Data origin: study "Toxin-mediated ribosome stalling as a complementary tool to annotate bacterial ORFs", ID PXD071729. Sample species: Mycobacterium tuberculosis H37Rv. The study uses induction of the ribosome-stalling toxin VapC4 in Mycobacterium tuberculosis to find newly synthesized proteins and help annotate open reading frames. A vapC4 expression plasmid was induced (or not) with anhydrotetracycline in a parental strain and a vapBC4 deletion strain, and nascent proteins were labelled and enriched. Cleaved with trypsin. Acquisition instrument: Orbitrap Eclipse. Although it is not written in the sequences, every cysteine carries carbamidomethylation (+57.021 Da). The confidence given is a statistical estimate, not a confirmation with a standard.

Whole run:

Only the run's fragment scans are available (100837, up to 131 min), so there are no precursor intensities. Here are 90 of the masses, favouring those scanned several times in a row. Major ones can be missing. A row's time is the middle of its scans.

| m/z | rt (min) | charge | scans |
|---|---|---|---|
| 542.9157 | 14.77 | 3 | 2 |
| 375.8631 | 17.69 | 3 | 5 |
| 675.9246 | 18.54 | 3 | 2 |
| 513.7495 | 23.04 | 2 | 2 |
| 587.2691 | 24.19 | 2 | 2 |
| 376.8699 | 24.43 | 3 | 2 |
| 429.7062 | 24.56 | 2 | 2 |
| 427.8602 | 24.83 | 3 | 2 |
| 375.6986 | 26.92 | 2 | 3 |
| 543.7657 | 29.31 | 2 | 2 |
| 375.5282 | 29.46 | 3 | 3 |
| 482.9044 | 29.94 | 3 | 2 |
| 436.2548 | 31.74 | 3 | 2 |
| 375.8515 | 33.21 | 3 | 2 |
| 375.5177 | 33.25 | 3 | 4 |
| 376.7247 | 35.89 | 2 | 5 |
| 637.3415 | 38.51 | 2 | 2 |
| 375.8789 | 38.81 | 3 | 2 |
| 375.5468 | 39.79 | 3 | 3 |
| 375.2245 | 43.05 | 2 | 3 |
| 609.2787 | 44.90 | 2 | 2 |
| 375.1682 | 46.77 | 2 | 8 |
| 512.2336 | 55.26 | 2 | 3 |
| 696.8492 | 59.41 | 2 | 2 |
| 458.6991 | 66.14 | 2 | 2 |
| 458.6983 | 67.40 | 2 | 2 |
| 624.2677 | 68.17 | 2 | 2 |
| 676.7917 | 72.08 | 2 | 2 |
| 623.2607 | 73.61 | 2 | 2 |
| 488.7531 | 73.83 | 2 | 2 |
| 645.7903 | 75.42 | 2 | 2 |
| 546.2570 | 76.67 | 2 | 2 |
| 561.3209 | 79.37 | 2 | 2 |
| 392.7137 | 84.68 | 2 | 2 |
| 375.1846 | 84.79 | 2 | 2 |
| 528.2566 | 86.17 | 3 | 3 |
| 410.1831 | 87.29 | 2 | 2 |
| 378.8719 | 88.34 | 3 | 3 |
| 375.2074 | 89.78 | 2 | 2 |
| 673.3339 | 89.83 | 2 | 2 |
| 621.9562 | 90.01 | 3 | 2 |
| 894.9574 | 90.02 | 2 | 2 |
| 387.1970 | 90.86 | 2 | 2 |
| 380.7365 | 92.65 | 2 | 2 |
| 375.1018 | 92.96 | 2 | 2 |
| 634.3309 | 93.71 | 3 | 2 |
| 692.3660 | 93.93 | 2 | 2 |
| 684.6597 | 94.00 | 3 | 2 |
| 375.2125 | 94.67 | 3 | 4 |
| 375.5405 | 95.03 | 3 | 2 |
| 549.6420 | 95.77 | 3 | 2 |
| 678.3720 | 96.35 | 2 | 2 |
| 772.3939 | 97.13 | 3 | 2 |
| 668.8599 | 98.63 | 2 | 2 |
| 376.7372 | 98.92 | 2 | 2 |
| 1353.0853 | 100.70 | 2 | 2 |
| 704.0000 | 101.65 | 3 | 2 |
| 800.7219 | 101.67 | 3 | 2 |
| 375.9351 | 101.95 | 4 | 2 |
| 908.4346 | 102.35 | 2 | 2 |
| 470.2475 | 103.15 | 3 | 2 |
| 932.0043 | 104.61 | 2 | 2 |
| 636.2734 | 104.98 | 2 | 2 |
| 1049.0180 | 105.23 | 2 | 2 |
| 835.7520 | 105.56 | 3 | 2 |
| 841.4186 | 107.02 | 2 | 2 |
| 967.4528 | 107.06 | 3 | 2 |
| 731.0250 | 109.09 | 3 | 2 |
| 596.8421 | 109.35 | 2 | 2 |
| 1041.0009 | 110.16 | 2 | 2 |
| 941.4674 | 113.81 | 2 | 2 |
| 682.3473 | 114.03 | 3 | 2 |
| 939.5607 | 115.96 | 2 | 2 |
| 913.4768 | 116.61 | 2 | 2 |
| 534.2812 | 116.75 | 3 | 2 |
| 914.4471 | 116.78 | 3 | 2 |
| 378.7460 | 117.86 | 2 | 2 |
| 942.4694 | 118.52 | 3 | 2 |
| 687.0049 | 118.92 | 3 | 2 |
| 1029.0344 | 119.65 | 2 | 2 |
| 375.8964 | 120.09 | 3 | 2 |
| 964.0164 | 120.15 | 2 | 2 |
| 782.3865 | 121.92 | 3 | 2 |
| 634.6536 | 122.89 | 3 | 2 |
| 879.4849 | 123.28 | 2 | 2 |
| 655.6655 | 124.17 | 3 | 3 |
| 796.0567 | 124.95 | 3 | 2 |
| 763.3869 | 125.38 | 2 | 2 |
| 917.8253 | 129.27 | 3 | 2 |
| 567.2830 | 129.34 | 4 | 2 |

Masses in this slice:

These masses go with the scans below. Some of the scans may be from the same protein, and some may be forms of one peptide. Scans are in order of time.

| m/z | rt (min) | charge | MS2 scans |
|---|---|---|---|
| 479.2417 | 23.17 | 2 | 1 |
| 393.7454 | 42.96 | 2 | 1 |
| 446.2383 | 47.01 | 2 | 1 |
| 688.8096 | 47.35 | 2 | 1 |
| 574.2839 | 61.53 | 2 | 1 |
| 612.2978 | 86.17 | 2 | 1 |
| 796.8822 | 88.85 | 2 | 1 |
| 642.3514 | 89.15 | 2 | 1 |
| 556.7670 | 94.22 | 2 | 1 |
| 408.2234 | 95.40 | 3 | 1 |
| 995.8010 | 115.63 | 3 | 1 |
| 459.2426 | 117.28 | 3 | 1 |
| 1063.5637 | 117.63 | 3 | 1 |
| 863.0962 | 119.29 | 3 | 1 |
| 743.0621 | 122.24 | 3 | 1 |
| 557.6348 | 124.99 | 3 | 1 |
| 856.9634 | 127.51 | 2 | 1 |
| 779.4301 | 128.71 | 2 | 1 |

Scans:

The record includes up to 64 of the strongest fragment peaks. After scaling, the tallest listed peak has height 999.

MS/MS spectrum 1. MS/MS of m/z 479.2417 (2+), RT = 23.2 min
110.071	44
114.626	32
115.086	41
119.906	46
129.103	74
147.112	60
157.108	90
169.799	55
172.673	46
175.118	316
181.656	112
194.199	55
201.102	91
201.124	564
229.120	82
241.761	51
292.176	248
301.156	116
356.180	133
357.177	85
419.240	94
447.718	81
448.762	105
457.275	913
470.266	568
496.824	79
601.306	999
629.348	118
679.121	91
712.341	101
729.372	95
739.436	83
Assigned peaks: y1 (175.12), y5 (601.31), y5++ (301.16), y6 (729.37), b2 (229.12), b3 (357.18), y1-H2O (157.11), y6-NH3 (712.34), y6-H2O++ (356.18), a2 (201.12)
Shortlist:
  DLQPQNSR, probability 30%

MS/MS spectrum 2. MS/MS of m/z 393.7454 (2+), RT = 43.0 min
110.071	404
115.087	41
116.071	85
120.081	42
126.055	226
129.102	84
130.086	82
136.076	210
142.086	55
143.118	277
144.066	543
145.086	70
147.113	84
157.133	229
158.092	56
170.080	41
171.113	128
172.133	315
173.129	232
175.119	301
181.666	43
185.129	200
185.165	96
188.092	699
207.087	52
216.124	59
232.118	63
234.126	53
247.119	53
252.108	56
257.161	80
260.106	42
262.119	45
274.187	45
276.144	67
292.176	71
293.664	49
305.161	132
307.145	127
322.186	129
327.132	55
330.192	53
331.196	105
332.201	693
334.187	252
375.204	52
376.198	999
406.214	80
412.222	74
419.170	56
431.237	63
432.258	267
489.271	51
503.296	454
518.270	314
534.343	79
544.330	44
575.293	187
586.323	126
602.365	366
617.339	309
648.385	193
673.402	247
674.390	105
Assigned peaks: y1 (175.12), y2 (274.19), y4 (432.26), y5 (503.30), y6 (602.37), y7 (673.40), b2 (185.13), y1-NH3 (158.09), y2-NH3 (257.16), a2 (157.13)
Shortlist:
  LAVAASVR, probability 99%

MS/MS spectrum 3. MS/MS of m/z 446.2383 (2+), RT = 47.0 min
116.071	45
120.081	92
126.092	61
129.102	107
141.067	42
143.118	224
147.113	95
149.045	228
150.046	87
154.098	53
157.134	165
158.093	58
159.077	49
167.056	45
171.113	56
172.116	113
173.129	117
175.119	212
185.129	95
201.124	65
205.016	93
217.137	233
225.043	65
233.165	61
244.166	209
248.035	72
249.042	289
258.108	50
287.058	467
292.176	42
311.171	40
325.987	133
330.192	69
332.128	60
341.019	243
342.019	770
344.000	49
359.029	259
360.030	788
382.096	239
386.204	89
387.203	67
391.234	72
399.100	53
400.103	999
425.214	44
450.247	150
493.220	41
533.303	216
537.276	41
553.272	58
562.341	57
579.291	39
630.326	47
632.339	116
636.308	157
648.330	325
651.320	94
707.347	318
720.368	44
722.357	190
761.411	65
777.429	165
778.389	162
Assigned peaks: y1 (175.12), y4 (450.25), y5 (579.29), y6 (636.31), y7 (707.35), y8 (778.39), b2 (185.13), y1-NH3 (158.09), a2 (157.13), imm F (120.08)
Shortlist:
  LAAGEAFGR, probability 90%

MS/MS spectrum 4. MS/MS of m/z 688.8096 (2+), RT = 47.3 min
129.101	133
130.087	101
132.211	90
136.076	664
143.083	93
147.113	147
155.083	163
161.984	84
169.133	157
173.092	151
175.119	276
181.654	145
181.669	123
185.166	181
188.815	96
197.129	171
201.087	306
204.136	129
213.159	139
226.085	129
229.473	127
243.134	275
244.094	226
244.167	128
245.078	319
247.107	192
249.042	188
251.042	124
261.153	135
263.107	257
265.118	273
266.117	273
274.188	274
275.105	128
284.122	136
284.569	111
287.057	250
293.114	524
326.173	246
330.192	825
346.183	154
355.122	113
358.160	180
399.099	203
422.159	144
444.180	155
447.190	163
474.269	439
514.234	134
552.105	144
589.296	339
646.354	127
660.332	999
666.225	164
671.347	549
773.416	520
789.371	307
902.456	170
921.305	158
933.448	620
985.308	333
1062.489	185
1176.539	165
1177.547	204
Assigned peaks: y1 (175.12), y2 (274.19), y4 (474.27), y5 (589.30), y6 (660.33), y7 (773.42), y8 (933.45), y9 (1062.49), y10 (1176.54), b2 (201.09), a2 (173.09), y10 isotope (1177.55)
Shortlist:
  AENECLADAEVR, probability 99%

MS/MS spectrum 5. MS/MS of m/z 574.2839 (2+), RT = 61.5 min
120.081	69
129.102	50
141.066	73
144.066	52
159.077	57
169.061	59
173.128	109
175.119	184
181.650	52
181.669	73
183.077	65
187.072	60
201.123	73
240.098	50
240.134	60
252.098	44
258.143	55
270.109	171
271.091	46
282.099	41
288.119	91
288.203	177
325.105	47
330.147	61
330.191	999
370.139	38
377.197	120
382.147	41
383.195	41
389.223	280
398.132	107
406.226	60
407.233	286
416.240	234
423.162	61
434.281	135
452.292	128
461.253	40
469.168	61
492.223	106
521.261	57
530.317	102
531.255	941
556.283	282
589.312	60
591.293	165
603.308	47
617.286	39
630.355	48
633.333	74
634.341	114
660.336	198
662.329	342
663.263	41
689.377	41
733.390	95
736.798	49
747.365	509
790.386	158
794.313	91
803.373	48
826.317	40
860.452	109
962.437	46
Assigned peaks: y1 (175.12), y2 (288.20), y5 (603.31), y6 (660.34), y7 (747.37), y8 (860.45), b1 (144.07), b3 (288.12), b2-H2O (183.08), b3-H2O (270.11), b4-H2O (383.20)
Shortlist:
  [+42.0106]-TGSISGEADLR, probability 99%
Likely interfering peptide: EGGDGAAVDAMR, 2+, precursor 574.75. Ions: b2 (187.07), y3 (377.20), y4 (492.22), y5 (591.29), y6 (662.33), y8 (790.39), y10 (962.44)

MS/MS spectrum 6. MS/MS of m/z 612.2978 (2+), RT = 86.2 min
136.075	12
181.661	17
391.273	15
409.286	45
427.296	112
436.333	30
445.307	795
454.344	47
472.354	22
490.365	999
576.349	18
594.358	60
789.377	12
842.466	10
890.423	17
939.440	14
Assigned peaks: y7 (789.38), y8 (890.42)
Shortlist:
  FSVTGEDAIER, probability 60%

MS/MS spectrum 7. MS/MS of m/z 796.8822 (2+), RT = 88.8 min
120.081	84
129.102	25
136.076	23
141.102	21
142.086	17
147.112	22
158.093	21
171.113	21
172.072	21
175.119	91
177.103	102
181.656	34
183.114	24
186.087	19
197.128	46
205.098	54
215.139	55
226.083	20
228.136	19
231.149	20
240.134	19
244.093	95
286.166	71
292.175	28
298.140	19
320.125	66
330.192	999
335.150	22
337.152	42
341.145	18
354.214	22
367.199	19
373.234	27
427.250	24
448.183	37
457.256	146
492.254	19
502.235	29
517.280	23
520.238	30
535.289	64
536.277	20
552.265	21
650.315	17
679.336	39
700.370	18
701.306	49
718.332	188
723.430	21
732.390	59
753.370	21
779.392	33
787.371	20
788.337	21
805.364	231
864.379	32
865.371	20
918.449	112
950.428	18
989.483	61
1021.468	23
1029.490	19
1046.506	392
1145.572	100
Assigned peaks: y1 (175.12), y2 (335.15), y6 (718.33), y7 (805.36), y8 (918.45), y9 (989.48), y10 (1046.51), y11 (1145.57), b2 (205.10), b3 (320.13), b4 (448.18), y1-NH3 (158.09), y6-NH3 (701.31), y7-NH3 (788.34), a2 (177.10), int. GQ (186.09), int. QV (228.14), int. DQ (244.09), imm F (120.08)
Shortlist:
  GFDQVGALSPTGQCR, probability 99%

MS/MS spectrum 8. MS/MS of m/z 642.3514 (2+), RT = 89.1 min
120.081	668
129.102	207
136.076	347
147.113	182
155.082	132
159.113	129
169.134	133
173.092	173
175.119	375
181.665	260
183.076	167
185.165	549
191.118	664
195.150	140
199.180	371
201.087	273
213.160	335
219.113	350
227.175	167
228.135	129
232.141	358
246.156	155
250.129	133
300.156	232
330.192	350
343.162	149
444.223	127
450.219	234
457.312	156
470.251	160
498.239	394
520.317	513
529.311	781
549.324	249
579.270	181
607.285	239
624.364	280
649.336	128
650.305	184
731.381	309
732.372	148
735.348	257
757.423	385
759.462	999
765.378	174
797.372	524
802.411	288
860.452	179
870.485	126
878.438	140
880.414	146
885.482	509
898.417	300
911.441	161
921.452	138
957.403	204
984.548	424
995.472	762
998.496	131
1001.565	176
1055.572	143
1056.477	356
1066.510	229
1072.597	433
Assigned peaks: y1 (175.12), y5 (529.31), y7 (757.42), y8 (885.48), y9 (984.55), b2 (201.09), b3 (300.16), b2-H2O (183.08), a2 (173.09)
Shortlist:
  EAVVQDIPGVTR, probability 99%
Likely interfering peptide: AFAPTFAESSEK, 2+, precursor 642.81. Ions: y1 (147.11), b2 (219.11), y4 (450.22), y6 (650.31), y7 (797.37), y8 (898.42), y9 (995.47), y10 (1066.51)

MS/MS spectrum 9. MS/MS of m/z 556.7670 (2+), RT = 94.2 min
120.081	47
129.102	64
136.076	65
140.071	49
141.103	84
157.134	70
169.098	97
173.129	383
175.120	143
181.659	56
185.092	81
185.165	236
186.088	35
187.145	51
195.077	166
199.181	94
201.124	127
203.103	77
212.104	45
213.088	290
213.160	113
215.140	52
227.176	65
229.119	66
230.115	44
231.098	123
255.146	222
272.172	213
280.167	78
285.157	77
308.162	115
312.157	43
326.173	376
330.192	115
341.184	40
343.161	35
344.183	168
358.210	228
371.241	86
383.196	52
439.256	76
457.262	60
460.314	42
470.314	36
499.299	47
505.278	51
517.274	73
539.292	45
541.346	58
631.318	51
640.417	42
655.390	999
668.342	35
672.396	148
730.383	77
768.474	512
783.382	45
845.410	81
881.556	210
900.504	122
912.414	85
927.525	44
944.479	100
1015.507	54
Assigned peaks: y3 (358.21), y4 (505.28), y5 (668.34), y7 (912.41), b2 (201.12), y1-H2O (129.10), y3-NH3 (341.18), b3-H2O (312.16), a2 (173.13), imm F (120.08), imm Y (136.08)
Shortlist:
  SLEDYFPNK, probability 90%
Likely interfering peptide: ETLLVGQVPR, 2+, precursor 556.33. Ions: y1 (175.12), b2 (231.10), y2 (272.17), b3 (344.18), y3 (371.24), y4 (499.30), y6 (655.39), y7 (768.47), y8 (881.56)

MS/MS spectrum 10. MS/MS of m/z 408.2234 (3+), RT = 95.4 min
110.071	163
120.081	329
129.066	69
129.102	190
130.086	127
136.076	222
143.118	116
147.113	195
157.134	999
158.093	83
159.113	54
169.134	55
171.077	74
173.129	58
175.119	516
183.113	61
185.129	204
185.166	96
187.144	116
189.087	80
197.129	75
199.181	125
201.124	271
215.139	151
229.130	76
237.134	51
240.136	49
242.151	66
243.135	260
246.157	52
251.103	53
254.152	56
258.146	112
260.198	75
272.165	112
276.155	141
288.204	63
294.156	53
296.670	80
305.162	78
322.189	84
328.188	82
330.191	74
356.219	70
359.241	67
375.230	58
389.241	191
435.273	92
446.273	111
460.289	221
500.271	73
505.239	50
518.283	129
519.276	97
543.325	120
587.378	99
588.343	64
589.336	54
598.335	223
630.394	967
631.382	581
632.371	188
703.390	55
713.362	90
Assigned peaks: y1 (175.12), y2 (288.20), y3 (359.24), y4 (446.27), y5 (543.33), y5++ (272.17), b3 (294.16), y1-NH3 (158.09), a2 (129.10), imm H (110.07)
Shortlist:
  GVHESVAPSALR, probability 99%

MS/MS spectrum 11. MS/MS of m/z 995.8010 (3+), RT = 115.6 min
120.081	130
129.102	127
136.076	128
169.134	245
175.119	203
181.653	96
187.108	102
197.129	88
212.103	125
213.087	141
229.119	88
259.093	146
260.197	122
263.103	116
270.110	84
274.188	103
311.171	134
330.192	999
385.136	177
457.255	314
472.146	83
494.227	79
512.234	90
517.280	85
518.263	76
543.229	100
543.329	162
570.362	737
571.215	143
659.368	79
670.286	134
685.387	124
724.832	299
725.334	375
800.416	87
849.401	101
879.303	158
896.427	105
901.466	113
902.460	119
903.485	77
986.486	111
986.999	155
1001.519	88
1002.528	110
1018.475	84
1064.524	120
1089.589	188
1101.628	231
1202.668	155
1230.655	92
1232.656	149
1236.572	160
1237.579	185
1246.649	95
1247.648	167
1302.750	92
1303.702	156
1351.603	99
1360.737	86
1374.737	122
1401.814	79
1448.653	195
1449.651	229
Assigned peaks: y2 (260.20), y5 (570.36), y6 (685.39), y7 (800.42), y8 (901.47), y9 (1064.52), y11 (1236.57), y12 (1351.60), y13 (1448.65), y13++ (724.83), b2 (259.09), b8 (849.40), y1-H2O (129.10), b5-H2O (512.23), int. PDG (270.11), int. PNV (311.17), int. PDGD (385.14), imm F (120.08), imm Y (136.08), y13++ isotope (725.33), y11 isotope (1237.58), y13 isotope (1449.65)
Shortlist:
  EEISAYGVFDVEPVPDGDYTDDPNVLK at M+2, probability 90%

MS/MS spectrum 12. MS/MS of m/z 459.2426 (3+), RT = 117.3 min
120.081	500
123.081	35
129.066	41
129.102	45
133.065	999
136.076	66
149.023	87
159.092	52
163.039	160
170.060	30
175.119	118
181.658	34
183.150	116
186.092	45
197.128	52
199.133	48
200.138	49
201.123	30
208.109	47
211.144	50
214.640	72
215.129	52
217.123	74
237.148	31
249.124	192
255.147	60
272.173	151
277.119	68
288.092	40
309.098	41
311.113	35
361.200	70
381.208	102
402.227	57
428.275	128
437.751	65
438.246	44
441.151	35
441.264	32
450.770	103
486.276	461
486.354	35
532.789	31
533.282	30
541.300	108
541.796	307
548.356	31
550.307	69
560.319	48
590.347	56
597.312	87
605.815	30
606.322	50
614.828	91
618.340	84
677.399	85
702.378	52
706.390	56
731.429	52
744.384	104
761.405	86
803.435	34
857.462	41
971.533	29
Assigned peaks: y1 (175.12), y2 (272.17), y3 (428.28), y3++ (214.64), y6 (761.41), y6++ (381.21), y7++ (437.75), y8++ (486.28), y9++ (550.31), y10++ (614.83), b2 (277.12), y2-NH3 (255.15), y7-NH3 (857.46), y9-H2O++ (541.30), y9-NH3++ (541.80), y10-H2O++ (605.82), b5-H2O (597.31), a2 (249.12), int. PI-CO (183.15), int. PI (211.14), imm F (120.08)
Shortlist:
  FEQPIFADRPR, probability 99%

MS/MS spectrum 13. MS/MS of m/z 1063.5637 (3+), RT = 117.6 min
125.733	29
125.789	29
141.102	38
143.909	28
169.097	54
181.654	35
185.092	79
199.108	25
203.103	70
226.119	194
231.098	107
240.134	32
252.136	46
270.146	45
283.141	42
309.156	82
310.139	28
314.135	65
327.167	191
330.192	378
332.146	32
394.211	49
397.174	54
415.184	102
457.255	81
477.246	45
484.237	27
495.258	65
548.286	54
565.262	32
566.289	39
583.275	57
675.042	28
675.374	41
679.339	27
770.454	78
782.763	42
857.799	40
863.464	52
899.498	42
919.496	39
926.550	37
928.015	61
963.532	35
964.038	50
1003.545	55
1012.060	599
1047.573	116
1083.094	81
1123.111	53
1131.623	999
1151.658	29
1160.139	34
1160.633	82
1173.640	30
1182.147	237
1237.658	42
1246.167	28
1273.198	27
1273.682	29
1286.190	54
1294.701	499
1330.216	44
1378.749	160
Assigned peaks: y7 (770.45), y8 (926.55), y16++ (899.50), y17++ (928.02), y18++ (963.53), y19++ (1012.06), y20++ (1047.57), y21++ (1083.09), y22++ (1131.62), y23++ (1182.15), y24++ (1246.17), y25++ (1294.70), y26++ (1330.22), y27++ (1378.75), b2 (231.10), b3 (332.15), y10-NH3 (1151.66), y17-NH3++ (919.50), y19-NH3++ (1003.55), y22-NH3++ (1123.11), y23-NH3++ (1173.64), y24-NH3++ (1237.66), y25-NH3++ (1286.19), b3-H2O (314.14), b4-H2O (415.18), b6-H2O (583.28), a2 (203.10), int. PA-CO (141.10), int. PA (169.10), int. TP (199.11), int. PQ (226.12), int. PAA (240.13), int. TPA-H2O (252.14), int. TPA (270.15), int. PQT-H2O (309.16), int. PQT (327.17), int. PAPQ (394.21), int. PAPQT (495.26), y18++ isotope (964.04)
Shortlist:
  TETTPAPQTPAAPAGPAQSFVLERPIQTVGR, probability 99%

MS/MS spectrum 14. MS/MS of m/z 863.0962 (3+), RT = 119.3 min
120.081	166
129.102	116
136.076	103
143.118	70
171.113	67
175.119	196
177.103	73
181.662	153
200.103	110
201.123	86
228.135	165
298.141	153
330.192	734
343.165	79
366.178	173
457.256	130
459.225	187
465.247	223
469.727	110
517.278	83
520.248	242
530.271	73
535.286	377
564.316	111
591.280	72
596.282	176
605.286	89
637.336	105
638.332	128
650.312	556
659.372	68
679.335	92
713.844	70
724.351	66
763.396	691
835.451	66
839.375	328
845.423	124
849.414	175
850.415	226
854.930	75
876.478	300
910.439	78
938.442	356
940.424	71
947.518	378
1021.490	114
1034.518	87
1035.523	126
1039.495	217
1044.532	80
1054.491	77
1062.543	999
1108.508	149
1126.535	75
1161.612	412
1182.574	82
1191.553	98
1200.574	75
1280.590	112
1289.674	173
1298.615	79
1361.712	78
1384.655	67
Assigned peaks: y1 (175.12), y5 (535.29), y6 (650.31), y7 (763.40), y8 (876.48), y9 (947.52), y10 (1062.54), y11 (1161.61), y12 (1289.67), b3 (366.18), b4 (465.25), b5 (564.32), b6 (724.35), b7 (839.38), b8 (938.44), b8++ (469.73), b9 (1039.50), b9++ (520.25), b12 (1298.62), b13++ (713.84), y5-H2O (517.28), y10-H2O (1044.53), b9-H2O (1021.49), b10-H2O (1108.51), b11-H2O++ (605.29), b12-H2O (1280.59), a2 (201.12), int. AQ (200.10), int. QV (228.14), int. QVD (343.17)
Shortlist:
  VEHVVCDVTSTAQVDALIDSTTAR, probability 99%

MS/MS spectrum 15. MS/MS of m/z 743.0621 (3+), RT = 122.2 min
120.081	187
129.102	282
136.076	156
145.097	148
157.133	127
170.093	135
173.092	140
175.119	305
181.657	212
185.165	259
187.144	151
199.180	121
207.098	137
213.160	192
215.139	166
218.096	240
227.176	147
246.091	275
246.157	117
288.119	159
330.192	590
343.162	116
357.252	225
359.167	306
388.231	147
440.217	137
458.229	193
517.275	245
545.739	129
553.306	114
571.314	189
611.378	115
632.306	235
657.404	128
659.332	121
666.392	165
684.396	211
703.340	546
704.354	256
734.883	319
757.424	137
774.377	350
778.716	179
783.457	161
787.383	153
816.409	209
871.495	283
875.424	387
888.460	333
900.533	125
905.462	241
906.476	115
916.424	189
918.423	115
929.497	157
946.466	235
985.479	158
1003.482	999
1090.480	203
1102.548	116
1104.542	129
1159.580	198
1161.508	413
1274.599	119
Assigned peaks: y1 (175.12), y2 (246.16), y4 (388.23), y5 (517.28), y6 (632.31), y7 (703.34), y8 (774.38), y9 (875.42), y10 (946.47), y11 (1003.48), y12 (1102.55), y13 (1159.58), b2 (173.09), b3 (288.12), b5 (458.23), b6 (571.31), b7 (684.40), b8 (783.46), y7-H2O++ (343.16), y11-H2O (985.48), b5-H2O (440.22), b6-H2O (553.31), b7-H2O (666.39), a2 (145.10), int. VI-CO (185.17), int. IL-CO (199.18), int. VI (213.16), int. IL (227.18)
Shortlist:
  TADAVILVVDAGVGATAADEAAAR, probability 90%

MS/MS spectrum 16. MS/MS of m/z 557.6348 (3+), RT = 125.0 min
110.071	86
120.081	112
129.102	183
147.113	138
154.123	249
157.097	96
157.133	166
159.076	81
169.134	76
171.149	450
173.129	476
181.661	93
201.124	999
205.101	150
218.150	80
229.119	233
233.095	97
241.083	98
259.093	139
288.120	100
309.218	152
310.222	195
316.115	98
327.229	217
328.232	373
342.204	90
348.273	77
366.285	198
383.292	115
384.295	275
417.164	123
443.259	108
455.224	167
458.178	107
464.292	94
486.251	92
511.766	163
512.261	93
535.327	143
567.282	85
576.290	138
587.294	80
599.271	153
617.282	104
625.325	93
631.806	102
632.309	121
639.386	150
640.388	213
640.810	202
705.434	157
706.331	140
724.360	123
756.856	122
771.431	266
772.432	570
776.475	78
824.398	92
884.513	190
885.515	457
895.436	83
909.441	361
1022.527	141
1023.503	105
Assigned peaks: y1 (147.11), y4 (464.29), y5 (535.33), y7 (705.43), y8 (776.48), b8 (824.40), b9 (895.44), b11 (1023.50), y1-H2O (129.10), imm H (110.07), imm F (120.08)
Shortlist:
  TNLGHTEAAAGIAGFIK, probability 90%
Likely interfering peptide: TVTGEEVTMEELGGAHTHMAK, 4+, precursor 557.76. Ions: b2 (201.12), y2 (218.15), y4 (486.25), b6 (617.28), y6 (724.36), y9 (909.44), y10 (1022.53)

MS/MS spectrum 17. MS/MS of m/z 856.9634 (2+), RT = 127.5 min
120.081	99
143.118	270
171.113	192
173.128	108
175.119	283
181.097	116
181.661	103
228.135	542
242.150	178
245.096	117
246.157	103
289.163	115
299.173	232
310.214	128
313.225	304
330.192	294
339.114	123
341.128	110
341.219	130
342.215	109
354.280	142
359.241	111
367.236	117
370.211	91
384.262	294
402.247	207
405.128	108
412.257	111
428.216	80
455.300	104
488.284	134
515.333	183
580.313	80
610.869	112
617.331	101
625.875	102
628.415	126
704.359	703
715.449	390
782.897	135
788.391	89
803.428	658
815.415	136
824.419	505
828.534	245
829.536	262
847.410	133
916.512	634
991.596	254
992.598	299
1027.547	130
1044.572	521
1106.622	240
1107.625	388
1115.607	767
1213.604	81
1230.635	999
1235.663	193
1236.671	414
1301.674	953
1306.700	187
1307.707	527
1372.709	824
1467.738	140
Assigned peaks: y1 (175.12), y2 (246.16), y3 (359.24), y4 (488.28), y5 (617.33), y6 (704.36), y7 (803.43), y8 (916.51), y9 (1044.57), y10 (1115.61), y11 (1230.64), y12 (1301.67), y13 (1372.71), b2 (171.11), b3 (228.14), b4 (341.22), b5 (412.26), y3-NH3 (342.22), y9-NH3 (1027.55), y11-NH3 (1213.60), b7-H2O (580.31), a2 (143.12), a4 (313.23), a5 (384.26), int. QL (242.15), int. DAQL (428.22)
Shortlist:
  GLGLAADAQLVSEELAR, probability 99%

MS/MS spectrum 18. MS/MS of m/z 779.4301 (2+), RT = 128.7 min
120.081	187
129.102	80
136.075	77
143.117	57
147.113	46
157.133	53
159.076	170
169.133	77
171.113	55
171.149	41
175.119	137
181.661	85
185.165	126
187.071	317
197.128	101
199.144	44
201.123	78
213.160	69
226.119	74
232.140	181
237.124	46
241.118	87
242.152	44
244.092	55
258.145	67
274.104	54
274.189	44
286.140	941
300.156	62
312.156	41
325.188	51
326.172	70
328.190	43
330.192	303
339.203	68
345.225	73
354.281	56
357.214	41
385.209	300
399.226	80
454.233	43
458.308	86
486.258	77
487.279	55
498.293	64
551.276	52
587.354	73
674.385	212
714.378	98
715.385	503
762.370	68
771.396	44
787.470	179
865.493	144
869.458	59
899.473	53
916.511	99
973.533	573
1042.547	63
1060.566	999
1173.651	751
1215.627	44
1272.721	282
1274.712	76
Assigned peaks: y1 (175.12), y2 (232.14), y3 (345.23), y4 (458.31), y5 (587.35), y6 (674.39), y7 (787.47), y8 (916.51), y9 (973.53), y10 (1060.57), y11 (1173.65), y12 (1272.72), b2 (187.07), b3 (286.14), b4 (385.21), b5 (498.29), b8 (771.40), y10-H2O (1042.55), a2 (159.08), a3 (258.15), a4 (357.21), int. AV-CO (143.12), int. AV (171.11), int. VV-CO (171.15), int. VL-CO (185.17), int. VV (199.14), int. LS (201.12), int. VL (213.16), int. SGE (274.10), int. GEL (300.16)
Shortlist:
  DAVVLSGELSELLGR, probability 99%

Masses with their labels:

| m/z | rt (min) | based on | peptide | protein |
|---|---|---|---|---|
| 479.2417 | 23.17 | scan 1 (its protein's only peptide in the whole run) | DLQPQNSR (only a guess) | DUF4185 domain-containing protein (I6Y4C4), if the peptide is right (rests on one peptide) |
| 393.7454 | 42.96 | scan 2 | LAVAASVR | Hypothetical arginine and alanine rich protein (P71649) |
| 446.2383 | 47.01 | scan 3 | LAAGEAFGR | ipdF |
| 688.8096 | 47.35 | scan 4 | AENECLADAEVR | Hypothetical arginine and alanine rich protein (P71649) |
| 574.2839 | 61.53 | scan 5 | [+42.0106]-TGSISGEADLR | ppsA |
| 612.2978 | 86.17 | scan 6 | FSVTGEDAIER (uncertain) | Hypothetical arginine and alanine rich protein (P71649), if the peptide is right |
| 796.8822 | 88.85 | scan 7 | GFDQVGALSPTGQCR | ppsA |
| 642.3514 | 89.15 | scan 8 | EAVVQDIPGVTR | der |
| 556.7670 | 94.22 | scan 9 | SLEDYFPNK | rpsI |
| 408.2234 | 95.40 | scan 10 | GVHESVAPSALR | ppsA |
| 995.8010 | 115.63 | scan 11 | EEISAYGVFDVEPVPDGDYTDDPNVLK at M+2 | galU |
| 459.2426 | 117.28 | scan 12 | FEQPIFADRPR | ppsA |
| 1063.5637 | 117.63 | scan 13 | TETTPAPQTPAAPAGPAQSFVLERPIQTVGR | rpsI |
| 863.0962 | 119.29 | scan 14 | VEHVVCDVTSTAQVDALIDSTTAR | ipdF |
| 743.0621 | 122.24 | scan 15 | TADAVILVVDAGVGATAADEAAAR | der |
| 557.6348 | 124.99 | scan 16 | TNLGHTEAAAGIAGFIK | ppsA |
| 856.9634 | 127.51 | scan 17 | GLGLAADAQLVSEELAR | ppsA |
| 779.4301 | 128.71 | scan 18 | DAVVLSGELSELLGR | ppsA |

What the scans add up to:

- Scans 2 and 4: 2 peptides of Hypothetical arginine and alanine rich protein (Rv2802c, P71649). These scans cover residues 221-232 and 301-308 of its 347 residues. Scan 6 may belong here too.
- Scans 3 and 14: 2 peptides of (5R,7aS)-5-hydroxy-7a-methyl-1-oxo-2,3,5,6,7,7a-hexahydro-1H-indene-carboxyl-CoA reductase (ipdF, I6YCF0). These scans cover residues 71-94 and 220-228 of its 262 residues.
- Scans 5, 7, 10, 12, 16, 17 and 18: 7 peptides of Phenolphthiocerol/phthiocerol polyketide synthase subunit A (ppsA, P9WQE7). These scans cover residues 2-12, 45-59, 311-325, 444-460, 1061-1071, 1400-1411 and 1684-1700 of its 1876 residues.
- Scans 8 and 15: 2 peptides of GTPase Der (der, P9WNL3). These scans cover residues 51-62 and 105-128 of its 463 residues.
- Scans 9 and 13: 2 peptides of Small ribosomal subunit protein uS9 (rpsI, P9WH25). These scans cover residues 2-32 and 55-63 of its 151 residues.